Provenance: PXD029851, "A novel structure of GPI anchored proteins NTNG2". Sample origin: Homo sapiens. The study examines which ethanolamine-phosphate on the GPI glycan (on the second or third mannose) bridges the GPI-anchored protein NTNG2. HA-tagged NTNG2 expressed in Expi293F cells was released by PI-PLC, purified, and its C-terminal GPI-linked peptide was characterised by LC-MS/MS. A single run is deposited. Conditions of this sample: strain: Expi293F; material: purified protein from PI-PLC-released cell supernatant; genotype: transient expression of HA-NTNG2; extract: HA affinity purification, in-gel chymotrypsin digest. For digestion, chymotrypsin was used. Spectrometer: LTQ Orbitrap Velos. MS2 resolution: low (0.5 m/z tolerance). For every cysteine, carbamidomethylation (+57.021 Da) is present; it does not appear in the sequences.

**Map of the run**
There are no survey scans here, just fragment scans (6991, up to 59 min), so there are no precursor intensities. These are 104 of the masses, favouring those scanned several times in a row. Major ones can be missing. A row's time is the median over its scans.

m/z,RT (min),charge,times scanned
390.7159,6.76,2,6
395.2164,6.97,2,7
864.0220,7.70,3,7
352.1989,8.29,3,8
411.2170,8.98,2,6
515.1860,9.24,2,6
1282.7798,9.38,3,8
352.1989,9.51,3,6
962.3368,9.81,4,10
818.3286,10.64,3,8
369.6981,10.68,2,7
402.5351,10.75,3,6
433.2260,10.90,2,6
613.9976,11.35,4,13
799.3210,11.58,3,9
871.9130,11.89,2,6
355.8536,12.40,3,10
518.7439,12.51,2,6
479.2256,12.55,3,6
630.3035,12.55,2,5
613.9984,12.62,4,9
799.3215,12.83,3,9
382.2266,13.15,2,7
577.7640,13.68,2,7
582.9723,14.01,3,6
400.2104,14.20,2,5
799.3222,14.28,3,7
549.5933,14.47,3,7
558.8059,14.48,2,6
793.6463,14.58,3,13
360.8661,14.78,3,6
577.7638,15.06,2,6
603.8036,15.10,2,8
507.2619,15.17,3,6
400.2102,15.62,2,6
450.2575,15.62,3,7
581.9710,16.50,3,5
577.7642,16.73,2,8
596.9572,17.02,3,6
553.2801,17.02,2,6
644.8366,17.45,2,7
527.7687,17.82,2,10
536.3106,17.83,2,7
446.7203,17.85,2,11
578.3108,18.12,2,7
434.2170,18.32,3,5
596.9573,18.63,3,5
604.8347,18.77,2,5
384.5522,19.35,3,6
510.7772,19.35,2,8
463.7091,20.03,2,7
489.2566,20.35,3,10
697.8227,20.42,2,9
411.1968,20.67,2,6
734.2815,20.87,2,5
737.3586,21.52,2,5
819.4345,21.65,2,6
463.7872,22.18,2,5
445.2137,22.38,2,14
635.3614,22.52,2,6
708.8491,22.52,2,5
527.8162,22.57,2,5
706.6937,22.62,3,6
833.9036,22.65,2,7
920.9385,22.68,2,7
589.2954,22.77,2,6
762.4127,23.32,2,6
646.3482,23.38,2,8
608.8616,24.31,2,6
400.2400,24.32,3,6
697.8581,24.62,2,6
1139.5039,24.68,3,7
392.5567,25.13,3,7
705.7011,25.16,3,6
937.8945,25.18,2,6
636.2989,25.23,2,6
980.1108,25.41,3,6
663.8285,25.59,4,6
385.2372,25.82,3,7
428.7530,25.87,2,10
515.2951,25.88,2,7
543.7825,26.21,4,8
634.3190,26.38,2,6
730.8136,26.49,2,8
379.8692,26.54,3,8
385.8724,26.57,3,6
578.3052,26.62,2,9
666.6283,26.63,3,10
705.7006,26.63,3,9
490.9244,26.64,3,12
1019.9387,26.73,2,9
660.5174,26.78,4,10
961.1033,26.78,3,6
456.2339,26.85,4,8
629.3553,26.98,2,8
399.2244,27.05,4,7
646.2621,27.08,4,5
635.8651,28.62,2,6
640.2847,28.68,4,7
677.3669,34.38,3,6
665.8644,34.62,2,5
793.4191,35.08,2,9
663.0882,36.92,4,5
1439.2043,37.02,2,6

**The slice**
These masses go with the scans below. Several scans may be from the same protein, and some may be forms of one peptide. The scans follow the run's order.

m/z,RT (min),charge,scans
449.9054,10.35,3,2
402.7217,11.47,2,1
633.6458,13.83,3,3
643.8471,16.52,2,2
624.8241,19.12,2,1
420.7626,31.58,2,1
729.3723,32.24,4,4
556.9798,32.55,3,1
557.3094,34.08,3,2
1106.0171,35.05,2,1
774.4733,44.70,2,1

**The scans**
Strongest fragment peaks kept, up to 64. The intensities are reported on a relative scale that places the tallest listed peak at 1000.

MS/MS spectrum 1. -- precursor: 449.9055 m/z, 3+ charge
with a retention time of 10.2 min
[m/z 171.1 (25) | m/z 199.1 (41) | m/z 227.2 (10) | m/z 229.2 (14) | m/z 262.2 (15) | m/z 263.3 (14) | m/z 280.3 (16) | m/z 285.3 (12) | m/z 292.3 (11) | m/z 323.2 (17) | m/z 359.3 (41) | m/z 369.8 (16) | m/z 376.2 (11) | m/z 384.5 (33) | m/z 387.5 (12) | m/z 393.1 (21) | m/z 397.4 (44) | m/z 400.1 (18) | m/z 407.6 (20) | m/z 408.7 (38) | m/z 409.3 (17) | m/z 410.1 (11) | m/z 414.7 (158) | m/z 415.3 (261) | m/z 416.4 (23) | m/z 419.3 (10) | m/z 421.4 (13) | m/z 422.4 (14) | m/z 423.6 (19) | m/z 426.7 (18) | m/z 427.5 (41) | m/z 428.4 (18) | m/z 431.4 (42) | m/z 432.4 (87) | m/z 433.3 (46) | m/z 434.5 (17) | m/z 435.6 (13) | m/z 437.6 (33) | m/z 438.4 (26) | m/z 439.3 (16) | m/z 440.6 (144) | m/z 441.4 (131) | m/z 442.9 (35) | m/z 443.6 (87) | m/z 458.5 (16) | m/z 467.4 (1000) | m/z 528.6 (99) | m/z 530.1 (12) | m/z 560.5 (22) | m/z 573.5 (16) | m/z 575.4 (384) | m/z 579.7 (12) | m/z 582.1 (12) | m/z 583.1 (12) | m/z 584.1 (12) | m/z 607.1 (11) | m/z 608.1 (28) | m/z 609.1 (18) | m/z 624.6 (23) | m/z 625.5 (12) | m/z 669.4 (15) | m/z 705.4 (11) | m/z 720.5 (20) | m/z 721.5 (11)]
Fragment ions: 171.1 a2 | 199.1 b2 | 415.3 b4 | 416.4 b4 M+1 | 467.4 y8 2+ | 560.5 b10 2+ | 575.4 y10 2+
Hits:
- VVTDPRADHQPL (prob. 0.99)
Source protein: Small ribosomal subunit protein uS2B (RPSA2, A0A8I5KQE6) (or a close relative)

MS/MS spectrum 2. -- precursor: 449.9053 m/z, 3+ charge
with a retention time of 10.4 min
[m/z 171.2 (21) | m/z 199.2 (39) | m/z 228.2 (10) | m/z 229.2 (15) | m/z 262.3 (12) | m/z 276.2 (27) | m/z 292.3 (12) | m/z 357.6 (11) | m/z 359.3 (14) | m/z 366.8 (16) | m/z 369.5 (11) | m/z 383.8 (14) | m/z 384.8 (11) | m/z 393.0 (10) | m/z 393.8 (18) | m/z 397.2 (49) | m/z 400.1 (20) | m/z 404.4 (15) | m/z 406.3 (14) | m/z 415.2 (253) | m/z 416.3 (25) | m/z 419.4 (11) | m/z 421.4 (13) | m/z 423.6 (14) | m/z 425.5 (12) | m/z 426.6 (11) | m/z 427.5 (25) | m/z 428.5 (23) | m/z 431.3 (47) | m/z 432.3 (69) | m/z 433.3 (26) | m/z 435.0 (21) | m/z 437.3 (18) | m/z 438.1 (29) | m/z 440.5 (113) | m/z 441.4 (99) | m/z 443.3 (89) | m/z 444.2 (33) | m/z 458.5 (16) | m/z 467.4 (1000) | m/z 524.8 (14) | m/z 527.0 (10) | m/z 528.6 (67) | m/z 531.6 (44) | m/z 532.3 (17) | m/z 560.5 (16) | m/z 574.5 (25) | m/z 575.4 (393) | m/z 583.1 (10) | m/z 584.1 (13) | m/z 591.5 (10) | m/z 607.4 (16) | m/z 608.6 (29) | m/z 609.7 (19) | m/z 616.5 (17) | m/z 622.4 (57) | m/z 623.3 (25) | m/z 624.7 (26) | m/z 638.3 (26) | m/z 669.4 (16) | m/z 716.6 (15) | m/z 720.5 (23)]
Same precursor as scan 1 and at about the same time. Shared peaks include that scan's b2, b4, y8 2+ and y10 2+.
Fragment ions: 171.2 a2 | 199.2 b2 | 397.2 b4-H2O | 415.2 b4 | 416.3 b4 M+1 | 467.4 y8 2+ | 575.4 y10 2+
Hits:
- VVTDPRADHQPL (prob. 0.99)
Source protein: Small ribosomal subunit protein uS2B (RPSA2, A0A8I5KQE6) (or a close relative)

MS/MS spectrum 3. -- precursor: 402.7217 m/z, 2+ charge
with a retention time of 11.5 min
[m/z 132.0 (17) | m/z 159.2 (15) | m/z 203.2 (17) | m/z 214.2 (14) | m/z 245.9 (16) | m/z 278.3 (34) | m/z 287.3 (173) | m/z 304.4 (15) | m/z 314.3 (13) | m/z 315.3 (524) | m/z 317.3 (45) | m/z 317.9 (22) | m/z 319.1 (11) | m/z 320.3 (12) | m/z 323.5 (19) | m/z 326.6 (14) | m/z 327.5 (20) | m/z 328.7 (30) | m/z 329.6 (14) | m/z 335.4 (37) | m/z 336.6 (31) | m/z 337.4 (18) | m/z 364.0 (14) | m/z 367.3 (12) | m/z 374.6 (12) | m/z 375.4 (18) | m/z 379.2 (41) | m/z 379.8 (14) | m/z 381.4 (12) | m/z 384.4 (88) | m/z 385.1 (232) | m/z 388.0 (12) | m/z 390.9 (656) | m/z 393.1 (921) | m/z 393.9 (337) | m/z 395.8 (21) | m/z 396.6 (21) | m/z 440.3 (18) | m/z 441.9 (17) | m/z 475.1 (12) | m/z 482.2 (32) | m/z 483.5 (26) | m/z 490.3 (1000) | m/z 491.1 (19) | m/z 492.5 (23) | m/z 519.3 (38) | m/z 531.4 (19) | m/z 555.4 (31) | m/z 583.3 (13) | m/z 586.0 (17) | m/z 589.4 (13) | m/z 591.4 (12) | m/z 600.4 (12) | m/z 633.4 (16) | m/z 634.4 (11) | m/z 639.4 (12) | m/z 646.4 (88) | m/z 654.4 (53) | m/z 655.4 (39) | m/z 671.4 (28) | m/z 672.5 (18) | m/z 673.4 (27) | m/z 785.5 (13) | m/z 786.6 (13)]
Fragment ions: 287.3 a4 | 315.3 b4 | 384.4 a5 | 393.1 y3 | 483.5 b6 | 490.3 y4 | 646.4 y6
Hits:
- ASGVPARF (prob. 0.99)

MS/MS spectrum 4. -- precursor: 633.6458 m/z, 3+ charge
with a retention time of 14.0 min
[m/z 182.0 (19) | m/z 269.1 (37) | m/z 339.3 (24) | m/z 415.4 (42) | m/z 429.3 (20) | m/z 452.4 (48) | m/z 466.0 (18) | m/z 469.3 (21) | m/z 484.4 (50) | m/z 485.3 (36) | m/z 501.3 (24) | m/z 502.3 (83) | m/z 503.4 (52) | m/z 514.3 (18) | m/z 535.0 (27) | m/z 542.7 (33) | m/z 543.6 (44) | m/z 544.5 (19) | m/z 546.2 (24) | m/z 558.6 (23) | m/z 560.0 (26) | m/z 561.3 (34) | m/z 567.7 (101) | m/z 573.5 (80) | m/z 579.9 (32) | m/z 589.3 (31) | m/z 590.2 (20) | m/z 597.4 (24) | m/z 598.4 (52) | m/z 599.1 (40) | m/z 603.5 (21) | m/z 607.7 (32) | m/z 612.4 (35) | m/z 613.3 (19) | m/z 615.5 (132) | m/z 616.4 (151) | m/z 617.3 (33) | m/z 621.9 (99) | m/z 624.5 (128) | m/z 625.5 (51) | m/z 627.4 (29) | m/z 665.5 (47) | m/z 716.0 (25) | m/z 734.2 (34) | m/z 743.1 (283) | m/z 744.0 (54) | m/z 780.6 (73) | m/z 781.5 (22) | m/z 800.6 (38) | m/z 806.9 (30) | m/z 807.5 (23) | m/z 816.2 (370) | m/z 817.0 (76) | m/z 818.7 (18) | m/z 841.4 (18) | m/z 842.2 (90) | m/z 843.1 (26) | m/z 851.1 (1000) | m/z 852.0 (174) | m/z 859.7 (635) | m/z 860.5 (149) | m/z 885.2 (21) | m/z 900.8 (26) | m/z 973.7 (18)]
Compared with scan 1, the neutral mass is about 551.22 Da heavier. Shared peaks include scan 1's b4. Shifted by that mass, divided by the ion's charge: scan 1's y8 2+ to 743.1 (y13 2+ here), y10 2+ to 851.1 (y15 2+ here).
Fragment ions: 269.1 y2 | 415.4 b4 | 469.3 y4 | 567.7 y15 3+ or b16-H2O 3+ | 573.5 b16 3+ | 616.4 y11 2+ | 716.0 b13 2+ | 743.1 y13 2+ | 800.6 y14 2+ | 816.2 b15 2+ | 842.2 y15-H2O 2+ or y15-NH3 2+ | 851.1 y15 2+ | 859.7 b16 2+
Hits:
- VVTDPRADHQPLTEASY (prob. 0.99)
Source protein: Small ribosomal subunit protein uS2B (RPSA2, A0A8I5KQE6) (or a close relative)

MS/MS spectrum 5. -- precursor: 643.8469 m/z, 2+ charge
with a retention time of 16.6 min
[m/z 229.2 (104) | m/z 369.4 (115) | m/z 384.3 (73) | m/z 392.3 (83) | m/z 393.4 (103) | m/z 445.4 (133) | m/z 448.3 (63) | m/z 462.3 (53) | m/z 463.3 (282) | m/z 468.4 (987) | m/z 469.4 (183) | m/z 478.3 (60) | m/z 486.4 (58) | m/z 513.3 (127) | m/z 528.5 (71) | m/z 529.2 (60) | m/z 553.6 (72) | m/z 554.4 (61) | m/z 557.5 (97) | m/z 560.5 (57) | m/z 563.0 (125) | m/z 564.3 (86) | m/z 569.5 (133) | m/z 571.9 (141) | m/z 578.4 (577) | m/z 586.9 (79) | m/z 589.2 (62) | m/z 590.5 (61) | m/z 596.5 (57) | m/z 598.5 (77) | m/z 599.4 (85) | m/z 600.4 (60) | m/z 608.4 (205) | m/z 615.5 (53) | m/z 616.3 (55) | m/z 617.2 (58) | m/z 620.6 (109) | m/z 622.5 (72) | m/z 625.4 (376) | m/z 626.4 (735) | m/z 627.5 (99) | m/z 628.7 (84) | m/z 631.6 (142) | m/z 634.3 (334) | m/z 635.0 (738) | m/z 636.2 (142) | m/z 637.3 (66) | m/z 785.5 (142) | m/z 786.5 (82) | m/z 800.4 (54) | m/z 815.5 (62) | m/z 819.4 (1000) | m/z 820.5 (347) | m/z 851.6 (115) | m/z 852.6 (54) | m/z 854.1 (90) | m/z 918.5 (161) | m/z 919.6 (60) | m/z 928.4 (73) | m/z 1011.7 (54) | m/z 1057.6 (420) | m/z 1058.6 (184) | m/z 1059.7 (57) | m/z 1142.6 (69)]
Fragment ions: 369.4 b3 | 468.4 b4 | 469.4 b4 M+1 | 564.3 y5 | 578.4 b11 2+ | 635.0 parent-H2O 2+ | 819.4 y8 | 820.5 y8 M+1 | 851.6 b8 | 852.6 b8 M+1 | 918.5 y9 | 919.6 y9 M+1 | 1011.7 b9
Hits:
- RLVVPASQCGSL (prob. 0.99)
Source protein: Poly(rC)-binding protein 2 (PCBP2, Q15366) (or a close relative)

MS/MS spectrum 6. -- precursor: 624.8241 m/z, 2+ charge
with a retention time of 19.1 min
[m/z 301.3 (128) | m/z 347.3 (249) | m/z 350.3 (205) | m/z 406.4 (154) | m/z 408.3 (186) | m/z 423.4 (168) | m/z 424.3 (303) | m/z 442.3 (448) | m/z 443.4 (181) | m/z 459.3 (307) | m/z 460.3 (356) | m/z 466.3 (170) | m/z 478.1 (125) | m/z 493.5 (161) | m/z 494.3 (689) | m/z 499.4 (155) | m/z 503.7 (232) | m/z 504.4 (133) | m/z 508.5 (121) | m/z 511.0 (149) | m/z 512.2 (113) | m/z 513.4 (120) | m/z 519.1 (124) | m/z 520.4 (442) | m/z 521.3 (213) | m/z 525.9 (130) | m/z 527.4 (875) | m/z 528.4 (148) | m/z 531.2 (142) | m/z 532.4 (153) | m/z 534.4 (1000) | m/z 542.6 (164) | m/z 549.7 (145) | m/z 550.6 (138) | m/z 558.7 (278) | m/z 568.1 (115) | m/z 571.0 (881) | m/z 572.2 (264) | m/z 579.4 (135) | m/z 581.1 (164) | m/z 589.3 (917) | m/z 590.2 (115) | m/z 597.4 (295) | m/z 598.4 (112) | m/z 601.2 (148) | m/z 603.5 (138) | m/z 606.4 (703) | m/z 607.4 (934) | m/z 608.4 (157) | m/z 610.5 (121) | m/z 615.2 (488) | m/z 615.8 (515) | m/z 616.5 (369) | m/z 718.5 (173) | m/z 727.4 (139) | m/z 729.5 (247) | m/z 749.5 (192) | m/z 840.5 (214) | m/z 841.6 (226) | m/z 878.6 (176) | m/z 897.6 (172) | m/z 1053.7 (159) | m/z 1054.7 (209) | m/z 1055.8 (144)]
Fragment ions: nothing assigned
Hits: no reliable match

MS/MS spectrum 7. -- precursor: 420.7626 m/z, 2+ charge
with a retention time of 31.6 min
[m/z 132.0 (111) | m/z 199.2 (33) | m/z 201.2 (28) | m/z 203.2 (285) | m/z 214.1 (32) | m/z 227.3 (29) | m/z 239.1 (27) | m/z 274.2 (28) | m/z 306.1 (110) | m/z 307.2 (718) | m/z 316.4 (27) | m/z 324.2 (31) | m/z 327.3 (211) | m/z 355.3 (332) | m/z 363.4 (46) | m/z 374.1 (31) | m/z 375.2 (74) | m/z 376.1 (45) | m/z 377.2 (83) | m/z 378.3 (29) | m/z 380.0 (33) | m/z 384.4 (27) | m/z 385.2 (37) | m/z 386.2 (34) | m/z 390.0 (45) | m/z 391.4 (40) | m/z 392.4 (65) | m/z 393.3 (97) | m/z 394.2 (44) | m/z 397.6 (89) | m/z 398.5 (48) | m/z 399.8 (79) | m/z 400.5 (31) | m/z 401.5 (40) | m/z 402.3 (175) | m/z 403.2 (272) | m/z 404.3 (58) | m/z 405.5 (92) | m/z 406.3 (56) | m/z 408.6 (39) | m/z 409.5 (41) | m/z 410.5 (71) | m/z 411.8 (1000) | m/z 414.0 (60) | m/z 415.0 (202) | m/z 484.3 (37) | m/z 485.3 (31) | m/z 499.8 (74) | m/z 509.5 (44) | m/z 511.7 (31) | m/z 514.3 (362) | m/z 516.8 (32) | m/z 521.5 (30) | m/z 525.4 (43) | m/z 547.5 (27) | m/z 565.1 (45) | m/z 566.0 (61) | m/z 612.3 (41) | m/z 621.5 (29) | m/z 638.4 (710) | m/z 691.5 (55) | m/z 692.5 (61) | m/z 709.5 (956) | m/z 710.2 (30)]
Fragment ions: 132.0 y1 | 203.2 y2 | 214.1 b2 | 316.4 y3 | 327.3 b3 | 411.8 parent-H2O 2+ | 514.3 y5 | 525.4 b5 | 638.4 b6 | 691.5 b7-H2O | 692.5 b7-NH3 | 709.5 b7
Hits:
- VNLPTIAL (prob. 0.99)
Source protein: Small ribosomal subunit protein uS2B (RPSA2, A0A8I5KQE6) (or a close relative)

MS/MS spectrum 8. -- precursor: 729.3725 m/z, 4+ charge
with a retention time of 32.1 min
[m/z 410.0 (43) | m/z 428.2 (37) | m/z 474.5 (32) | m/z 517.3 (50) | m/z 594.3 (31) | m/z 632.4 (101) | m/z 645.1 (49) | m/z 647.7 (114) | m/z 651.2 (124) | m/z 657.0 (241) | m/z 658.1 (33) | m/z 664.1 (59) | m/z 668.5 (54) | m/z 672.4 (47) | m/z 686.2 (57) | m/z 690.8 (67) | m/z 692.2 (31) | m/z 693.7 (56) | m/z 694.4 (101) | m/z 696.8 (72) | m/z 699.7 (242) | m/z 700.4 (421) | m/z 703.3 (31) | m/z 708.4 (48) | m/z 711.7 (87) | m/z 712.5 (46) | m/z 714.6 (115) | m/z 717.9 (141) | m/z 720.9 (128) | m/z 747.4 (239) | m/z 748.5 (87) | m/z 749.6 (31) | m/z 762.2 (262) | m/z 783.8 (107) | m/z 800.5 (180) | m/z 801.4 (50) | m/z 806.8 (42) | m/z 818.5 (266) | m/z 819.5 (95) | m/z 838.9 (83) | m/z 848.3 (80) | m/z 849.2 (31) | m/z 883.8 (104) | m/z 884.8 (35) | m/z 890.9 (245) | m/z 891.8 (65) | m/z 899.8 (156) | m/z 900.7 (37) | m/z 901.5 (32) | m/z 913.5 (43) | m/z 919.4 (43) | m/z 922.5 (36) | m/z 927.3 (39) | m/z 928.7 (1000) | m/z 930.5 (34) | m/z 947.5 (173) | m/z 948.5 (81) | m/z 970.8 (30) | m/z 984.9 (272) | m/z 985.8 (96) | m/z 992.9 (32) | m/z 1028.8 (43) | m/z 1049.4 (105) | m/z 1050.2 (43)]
Fragment ions: 517.3 y4 | 632.4 y5 | 657.0 b20 3+ | 747.4 y6 | 748.5 y6 M+1 | 818.5 y7 | 819.5 y7 M+1 | 899.8 b18 2+ | 947.5 y8 | 948.5 y8 M+1 | 984.9 b20 2+ | 1049.4 b21 2+
Hits:
- GGNSSPSAKDIKKILDSVGIEADDDRLN (prob. 0.90)
Source protein: Large ribosomal subunit protein P2 (RPLP2, P05387)

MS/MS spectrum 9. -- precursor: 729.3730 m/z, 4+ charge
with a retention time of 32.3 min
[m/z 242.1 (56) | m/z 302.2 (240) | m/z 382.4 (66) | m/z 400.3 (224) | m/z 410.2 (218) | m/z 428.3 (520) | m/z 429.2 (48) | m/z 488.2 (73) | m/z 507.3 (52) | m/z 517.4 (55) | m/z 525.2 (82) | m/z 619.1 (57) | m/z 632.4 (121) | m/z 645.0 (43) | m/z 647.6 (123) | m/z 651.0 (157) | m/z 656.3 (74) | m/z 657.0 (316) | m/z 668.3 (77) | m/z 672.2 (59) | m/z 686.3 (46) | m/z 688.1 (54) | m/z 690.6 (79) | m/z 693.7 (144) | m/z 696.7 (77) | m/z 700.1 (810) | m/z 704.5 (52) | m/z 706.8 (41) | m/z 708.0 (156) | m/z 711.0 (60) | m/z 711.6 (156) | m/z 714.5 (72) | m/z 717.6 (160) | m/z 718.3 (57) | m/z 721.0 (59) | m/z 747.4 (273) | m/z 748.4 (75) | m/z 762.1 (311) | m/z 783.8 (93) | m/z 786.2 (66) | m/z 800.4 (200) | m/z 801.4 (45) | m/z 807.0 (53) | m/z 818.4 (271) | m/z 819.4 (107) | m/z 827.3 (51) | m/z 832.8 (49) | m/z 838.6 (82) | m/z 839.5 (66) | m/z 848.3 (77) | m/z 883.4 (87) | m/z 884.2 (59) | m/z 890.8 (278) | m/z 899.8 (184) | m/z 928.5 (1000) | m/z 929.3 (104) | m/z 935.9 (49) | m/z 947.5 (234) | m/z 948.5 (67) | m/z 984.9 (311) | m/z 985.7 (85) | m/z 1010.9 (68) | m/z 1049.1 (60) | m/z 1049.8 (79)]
Same precursor as scan 8 and at about the same time. Recurring here: that scan's b20 2+, b20 3+, b21 2+, y4, y5, y6, y7 and y8.
Fragment ions: 517.4 y4 | 632.4 y5 | 657.0 b20 3+ | 700.1 b21 3+ | 747.4 y6 | 748.4 y6 M+1 | 762.1 b23 3+ | 800.4 y7-H2O or b24 3+ | 818.4 y7 | 819.4 y7 M+1 | 838.6 b25 3+ or y23 3+ | 883.4 b10-H2O | 884.2 b10-H2O M+1 | 899.8 b18 2+ | 928.5 b19 2+ or b27 3+ | 947.5 y8 | 948.5 y8 M+1 | 984.9 b20 2+ | 1049.1 b21 2+
Hits:
- GGNSSPSAKDIKKILDSVGIEADDDRLN (prob. 0.90)
Source protein: Large ribosomal subunit protein P2 (RPLP2, P05387)

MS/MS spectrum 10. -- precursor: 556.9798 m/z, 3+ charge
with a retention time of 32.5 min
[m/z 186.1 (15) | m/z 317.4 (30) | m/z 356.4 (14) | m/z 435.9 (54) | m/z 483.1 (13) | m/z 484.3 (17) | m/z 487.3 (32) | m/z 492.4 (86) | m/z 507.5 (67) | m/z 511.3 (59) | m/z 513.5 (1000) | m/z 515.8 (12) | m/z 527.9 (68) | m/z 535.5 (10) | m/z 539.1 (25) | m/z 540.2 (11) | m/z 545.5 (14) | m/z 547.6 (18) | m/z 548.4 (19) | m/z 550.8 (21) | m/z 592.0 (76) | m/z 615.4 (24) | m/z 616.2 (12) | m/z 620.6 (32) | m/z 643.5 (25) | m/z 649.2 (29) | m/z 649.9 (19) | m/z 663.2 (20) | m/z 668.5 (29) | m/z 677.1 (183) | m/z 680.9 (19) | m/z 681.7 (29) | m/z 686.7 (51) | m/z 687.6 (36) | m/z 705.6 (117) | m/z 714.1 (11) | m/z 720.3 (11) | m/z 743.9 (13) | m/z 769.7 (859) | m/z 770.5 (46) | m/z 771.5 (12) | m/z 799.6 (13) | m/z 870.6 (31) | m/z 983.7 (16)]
Fragment ions: 317.4 y3 | 435.9 b8 2+ | 487.3 y5 | 492.4 b9 2+ | 507.5 y10 2+ | 513.5 b15 3+ | 527.9 b10 2+ | 592.0 b11 2+ | 615.4 y6 | 616.2 y6 M+1 | 620.6 b12 2+ | 677.1 b13 2+ | 686.7 y7 | 705.6 b14 2+ | 769.7 b15 2+ | 799.6 y8 | 870.6 b8 | 983.7 b9
Hits:
- NGKNIEDVIAQGIGKL (prob. 0.99)
Source protein: Large ribosomal subunit protein P2 (RPLP2, P05387)

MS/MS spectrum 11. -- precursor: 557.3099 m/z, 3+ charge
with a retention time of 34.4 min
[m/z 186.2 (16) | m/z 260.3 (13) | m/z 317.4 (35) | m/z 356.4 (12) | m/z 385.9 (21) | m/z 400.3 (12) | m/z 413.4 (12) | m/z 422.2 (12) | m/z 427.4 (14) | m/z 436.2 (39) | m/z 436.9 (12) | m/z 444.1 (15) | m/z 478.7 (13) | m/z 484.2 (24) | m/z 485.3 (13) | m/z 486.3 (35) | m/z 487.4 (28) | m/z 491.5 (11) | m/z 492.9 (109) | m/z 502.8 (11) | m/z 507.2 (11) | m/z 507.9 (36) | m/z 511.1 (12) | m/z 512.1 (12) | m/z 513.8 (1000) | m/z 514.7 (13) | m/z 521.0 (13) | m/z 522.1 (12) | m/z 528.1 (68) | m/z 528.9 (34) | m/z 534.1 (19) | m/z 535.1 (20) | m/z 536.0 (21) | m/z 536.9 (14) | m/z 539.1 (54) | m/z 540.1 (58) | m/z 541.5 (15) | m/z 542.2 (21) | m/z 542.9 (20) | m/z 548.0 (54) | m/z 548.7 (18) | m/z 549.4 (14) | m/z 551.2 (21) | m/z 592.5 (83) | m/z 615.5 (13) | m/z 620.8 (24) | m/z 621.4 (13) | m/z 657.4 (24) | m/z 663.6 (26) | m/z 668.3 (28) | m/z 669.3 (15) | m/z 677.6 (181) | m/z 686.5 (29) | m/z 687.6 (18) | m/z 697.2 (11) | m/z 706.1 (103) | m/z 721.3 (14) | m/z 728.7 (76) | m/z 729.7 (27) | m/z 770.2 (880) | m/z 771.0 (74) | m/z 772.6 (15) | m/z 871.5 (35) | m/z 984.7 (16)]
Relative to scan 10, the neutral mass is about 0.99 Da heavier. Shared peaks include scan 10's b11 2+, b12 2+, b13 2+, b14 2+, b15 2+, b15 3+, y3 and y7.
Fragment ions: 317.4 y3 | 492.9 b9 2+ | 513.8 b15 3+ | 592.5 b11 2+ | 620.8 b12 2+ | 657.4 b6 | 677.6 b13 2+ | 686.5 y7 | 706.1 b14 2+ | 770.2 b15 2+ | 871.5 b8
Hits:
- N(+0.98)GKNIEDVIAQGIGKL (prob. 0.80)
- NGKN(+0.98)IEDVIAQGIGKL (prob. 0.15)
The site of the modification is ambiguous.
Source protein: Large ribosomal subunit protein P2 (RPLP2, P05387)

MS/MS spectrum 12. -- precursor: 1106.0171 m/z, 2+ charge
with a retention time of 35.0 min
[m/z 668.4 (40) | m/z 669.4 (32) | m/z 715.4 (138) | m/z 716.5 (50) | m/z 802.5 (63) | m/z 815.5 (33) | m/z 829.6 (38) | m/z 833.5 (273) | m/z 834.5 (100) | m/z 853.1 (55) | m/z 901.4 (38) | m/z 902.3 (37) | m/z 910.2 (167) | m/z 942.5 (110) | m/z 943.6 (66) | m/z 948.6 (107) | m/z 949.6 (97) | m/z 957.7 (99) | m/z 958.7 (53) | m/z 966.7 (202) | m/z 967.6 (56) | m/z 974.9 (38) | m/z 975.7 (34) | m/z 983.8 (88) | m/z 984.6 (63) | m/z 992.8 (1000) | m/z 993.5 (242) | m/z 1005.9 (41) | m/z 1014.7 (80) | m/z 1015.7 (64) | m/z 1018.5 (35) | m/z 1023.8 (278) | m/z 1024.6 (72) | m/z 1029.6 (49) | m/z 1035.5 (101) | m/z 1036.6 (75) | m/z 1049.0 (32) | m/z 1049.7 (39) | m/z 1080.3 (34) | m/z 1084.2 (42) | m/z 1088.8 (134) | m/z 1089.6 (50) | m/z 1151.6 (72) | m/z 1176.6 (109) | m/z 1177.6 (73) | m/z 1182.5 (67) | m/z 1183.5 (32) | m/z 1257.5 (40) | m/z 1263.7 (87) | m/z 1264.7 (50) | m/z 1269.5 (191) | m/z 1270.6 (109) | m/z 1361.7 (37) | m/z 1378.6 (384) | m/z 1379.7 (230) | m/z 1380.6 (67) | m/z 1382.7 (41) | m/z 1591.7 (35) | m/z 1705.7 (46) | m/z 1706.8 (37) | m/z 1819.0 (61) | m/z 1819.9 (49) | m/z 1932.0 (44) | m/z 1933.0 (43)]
Fragment ions: 815.5 y7-H2O | 833.5 y7 | 834.5 y7 M+1 | 910.2 b16 2+ | 942.5 b8 | 943.6 b8 M+1 | 948.6 y8 | 966.7 b17 2+ | 992.8 y17 2+ | 1018.5 y9-NH3 | 1023.8 b18 2+ | 1029.6 b9 | 1035.5 y9 | 1036.6 y9 M+1 | 1049.0 y18 2+ | 1176.6 b10 | 1177.6 b10 M+1 | 1182.5 y10 | 1183.5 y10 M+1 | 1263.7 b11 | 1264.7 b11 M+1 | 1269.5 y11 | 1270.6 y11 M+1 | 1361.7 b12-NH3 | 1378.6 b12 | 1379.7 b12 M+1 | 1382.7 y12 | 1705.7 b15 | 1706.8 b15 M+1 | 1819.0 b16 | 1819.9 b16 M+1 | 1932.0 b17 | 1933.0 b17 M+1
Hits:
- NLPKTCDISFSDPDDLLNF (prob. 0.99)
Source protein: NEDD8-conjugating enzyme Ubc12 (UBE2M, P61081)

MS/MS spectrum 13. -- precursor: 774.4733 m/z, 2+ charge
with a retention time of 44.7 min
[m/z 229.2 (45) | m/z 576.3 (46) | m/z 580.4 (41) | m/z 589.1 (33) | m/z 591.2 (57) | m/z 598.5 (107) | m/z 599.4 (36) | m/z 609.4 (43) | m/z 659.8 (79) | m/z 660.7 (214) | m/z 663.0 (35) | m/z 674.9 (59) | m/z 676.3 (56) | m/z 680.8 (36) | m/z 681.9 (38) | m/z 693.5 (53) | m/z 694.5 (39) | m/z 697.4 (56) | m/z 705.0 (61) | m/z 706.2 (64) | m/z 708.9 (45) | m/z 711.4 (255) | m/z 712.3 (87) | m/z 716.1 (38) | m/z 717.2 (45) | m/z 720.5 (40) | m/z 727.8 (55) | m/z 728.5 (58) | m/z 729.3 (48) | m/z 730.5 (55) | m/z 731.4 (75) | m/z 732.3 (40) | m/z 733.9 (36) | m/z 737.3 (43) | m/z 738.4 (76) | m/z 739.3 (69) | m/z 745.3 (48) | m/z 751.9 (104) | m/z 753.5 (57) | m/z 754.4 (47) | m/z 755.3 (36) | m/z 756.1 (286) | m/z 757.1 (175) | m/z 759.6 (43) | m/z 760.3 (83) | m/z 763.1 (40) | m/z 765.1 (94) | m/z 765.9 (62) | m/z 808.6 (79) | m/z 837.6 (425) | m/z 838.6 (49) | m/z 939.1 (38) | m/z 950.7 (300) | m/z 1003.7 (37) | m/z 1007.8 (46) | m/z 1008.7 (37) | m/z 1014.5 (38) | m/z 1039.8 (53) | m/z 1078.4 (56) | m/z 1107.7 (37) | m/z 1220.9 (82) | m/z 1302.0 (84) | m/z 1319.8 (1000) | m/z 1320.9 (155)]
Fragment ions: 229.2 y2 | 580.4 b6-H2O | 598.5 b6 | 599.4 b6 M+1 | 693.5 b7-H2O | 711.4 b7 | 712.3 b7 M+1 | 808.6 b8 | 837.6 y8 | 838.6 y8 M+1 | 950.7 y9 | 1107.7 b11 | 1220.9 b12 | 1302.0 b13-H2O | 1319.8 b13 | 1320.9 b13 M+1
Hits:
- SLPSNVLPSLVLVPL (prob. 0.98)
Source protein: Deoxyribonuclease-1-like 1 (DNASE1L1, P49184)

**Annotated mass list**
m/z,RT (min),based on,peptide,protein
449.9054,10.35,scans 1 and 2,VVTDPRADHQPL,RPSA2 (or a close relative)
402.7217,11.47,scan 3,ASGVPARF,-
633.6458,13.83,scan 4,VVTDPRADHQPLTEASY,RPSA2 (or a close relative)
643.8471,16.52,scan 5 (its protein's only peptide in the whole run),RLVVPASQCGSL,PCBP2 (or a close relative) (rests on one peptide)
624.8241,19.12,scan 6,no label,-
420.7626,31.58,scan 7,VNLPTIAL,RPSA2 (or a close relative)
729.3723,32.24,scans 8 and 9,GGNSSPSAKDIKKILDSVGIEADDDRLN,RPLP2
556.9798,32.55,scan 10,NGKNIEDVIAQGIGKL,RPLP2
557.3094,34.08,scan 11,N(+0.98)GKNIEDVIAQGIGKL (site uncertain),RPLP2
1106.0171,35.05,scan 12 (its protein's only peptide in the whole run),NLPKTCDISFSDPDDLLNF,UBE2M (rests on one peptide)
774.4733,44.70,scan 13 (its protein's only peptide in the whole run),SLPSNVLPSLVLVPL,DNASE1L1 (rests on one peptide)

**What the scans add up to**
- Scans 1, 2, 4 and 7: 3 peptides of Small ribosomal subunit protein uS2B (RPSA2, A0A8I5KQE6). These scans cover residues 123-147 of its 295 residues. Each could also come from a close relative.
- Scans 8, 9, 10 and 11: 2 peptides of Large ribosomal subunit protein P2 (RPLP2, P05387). These scans cover residues 13-40 and 47-62 of its 115 residues.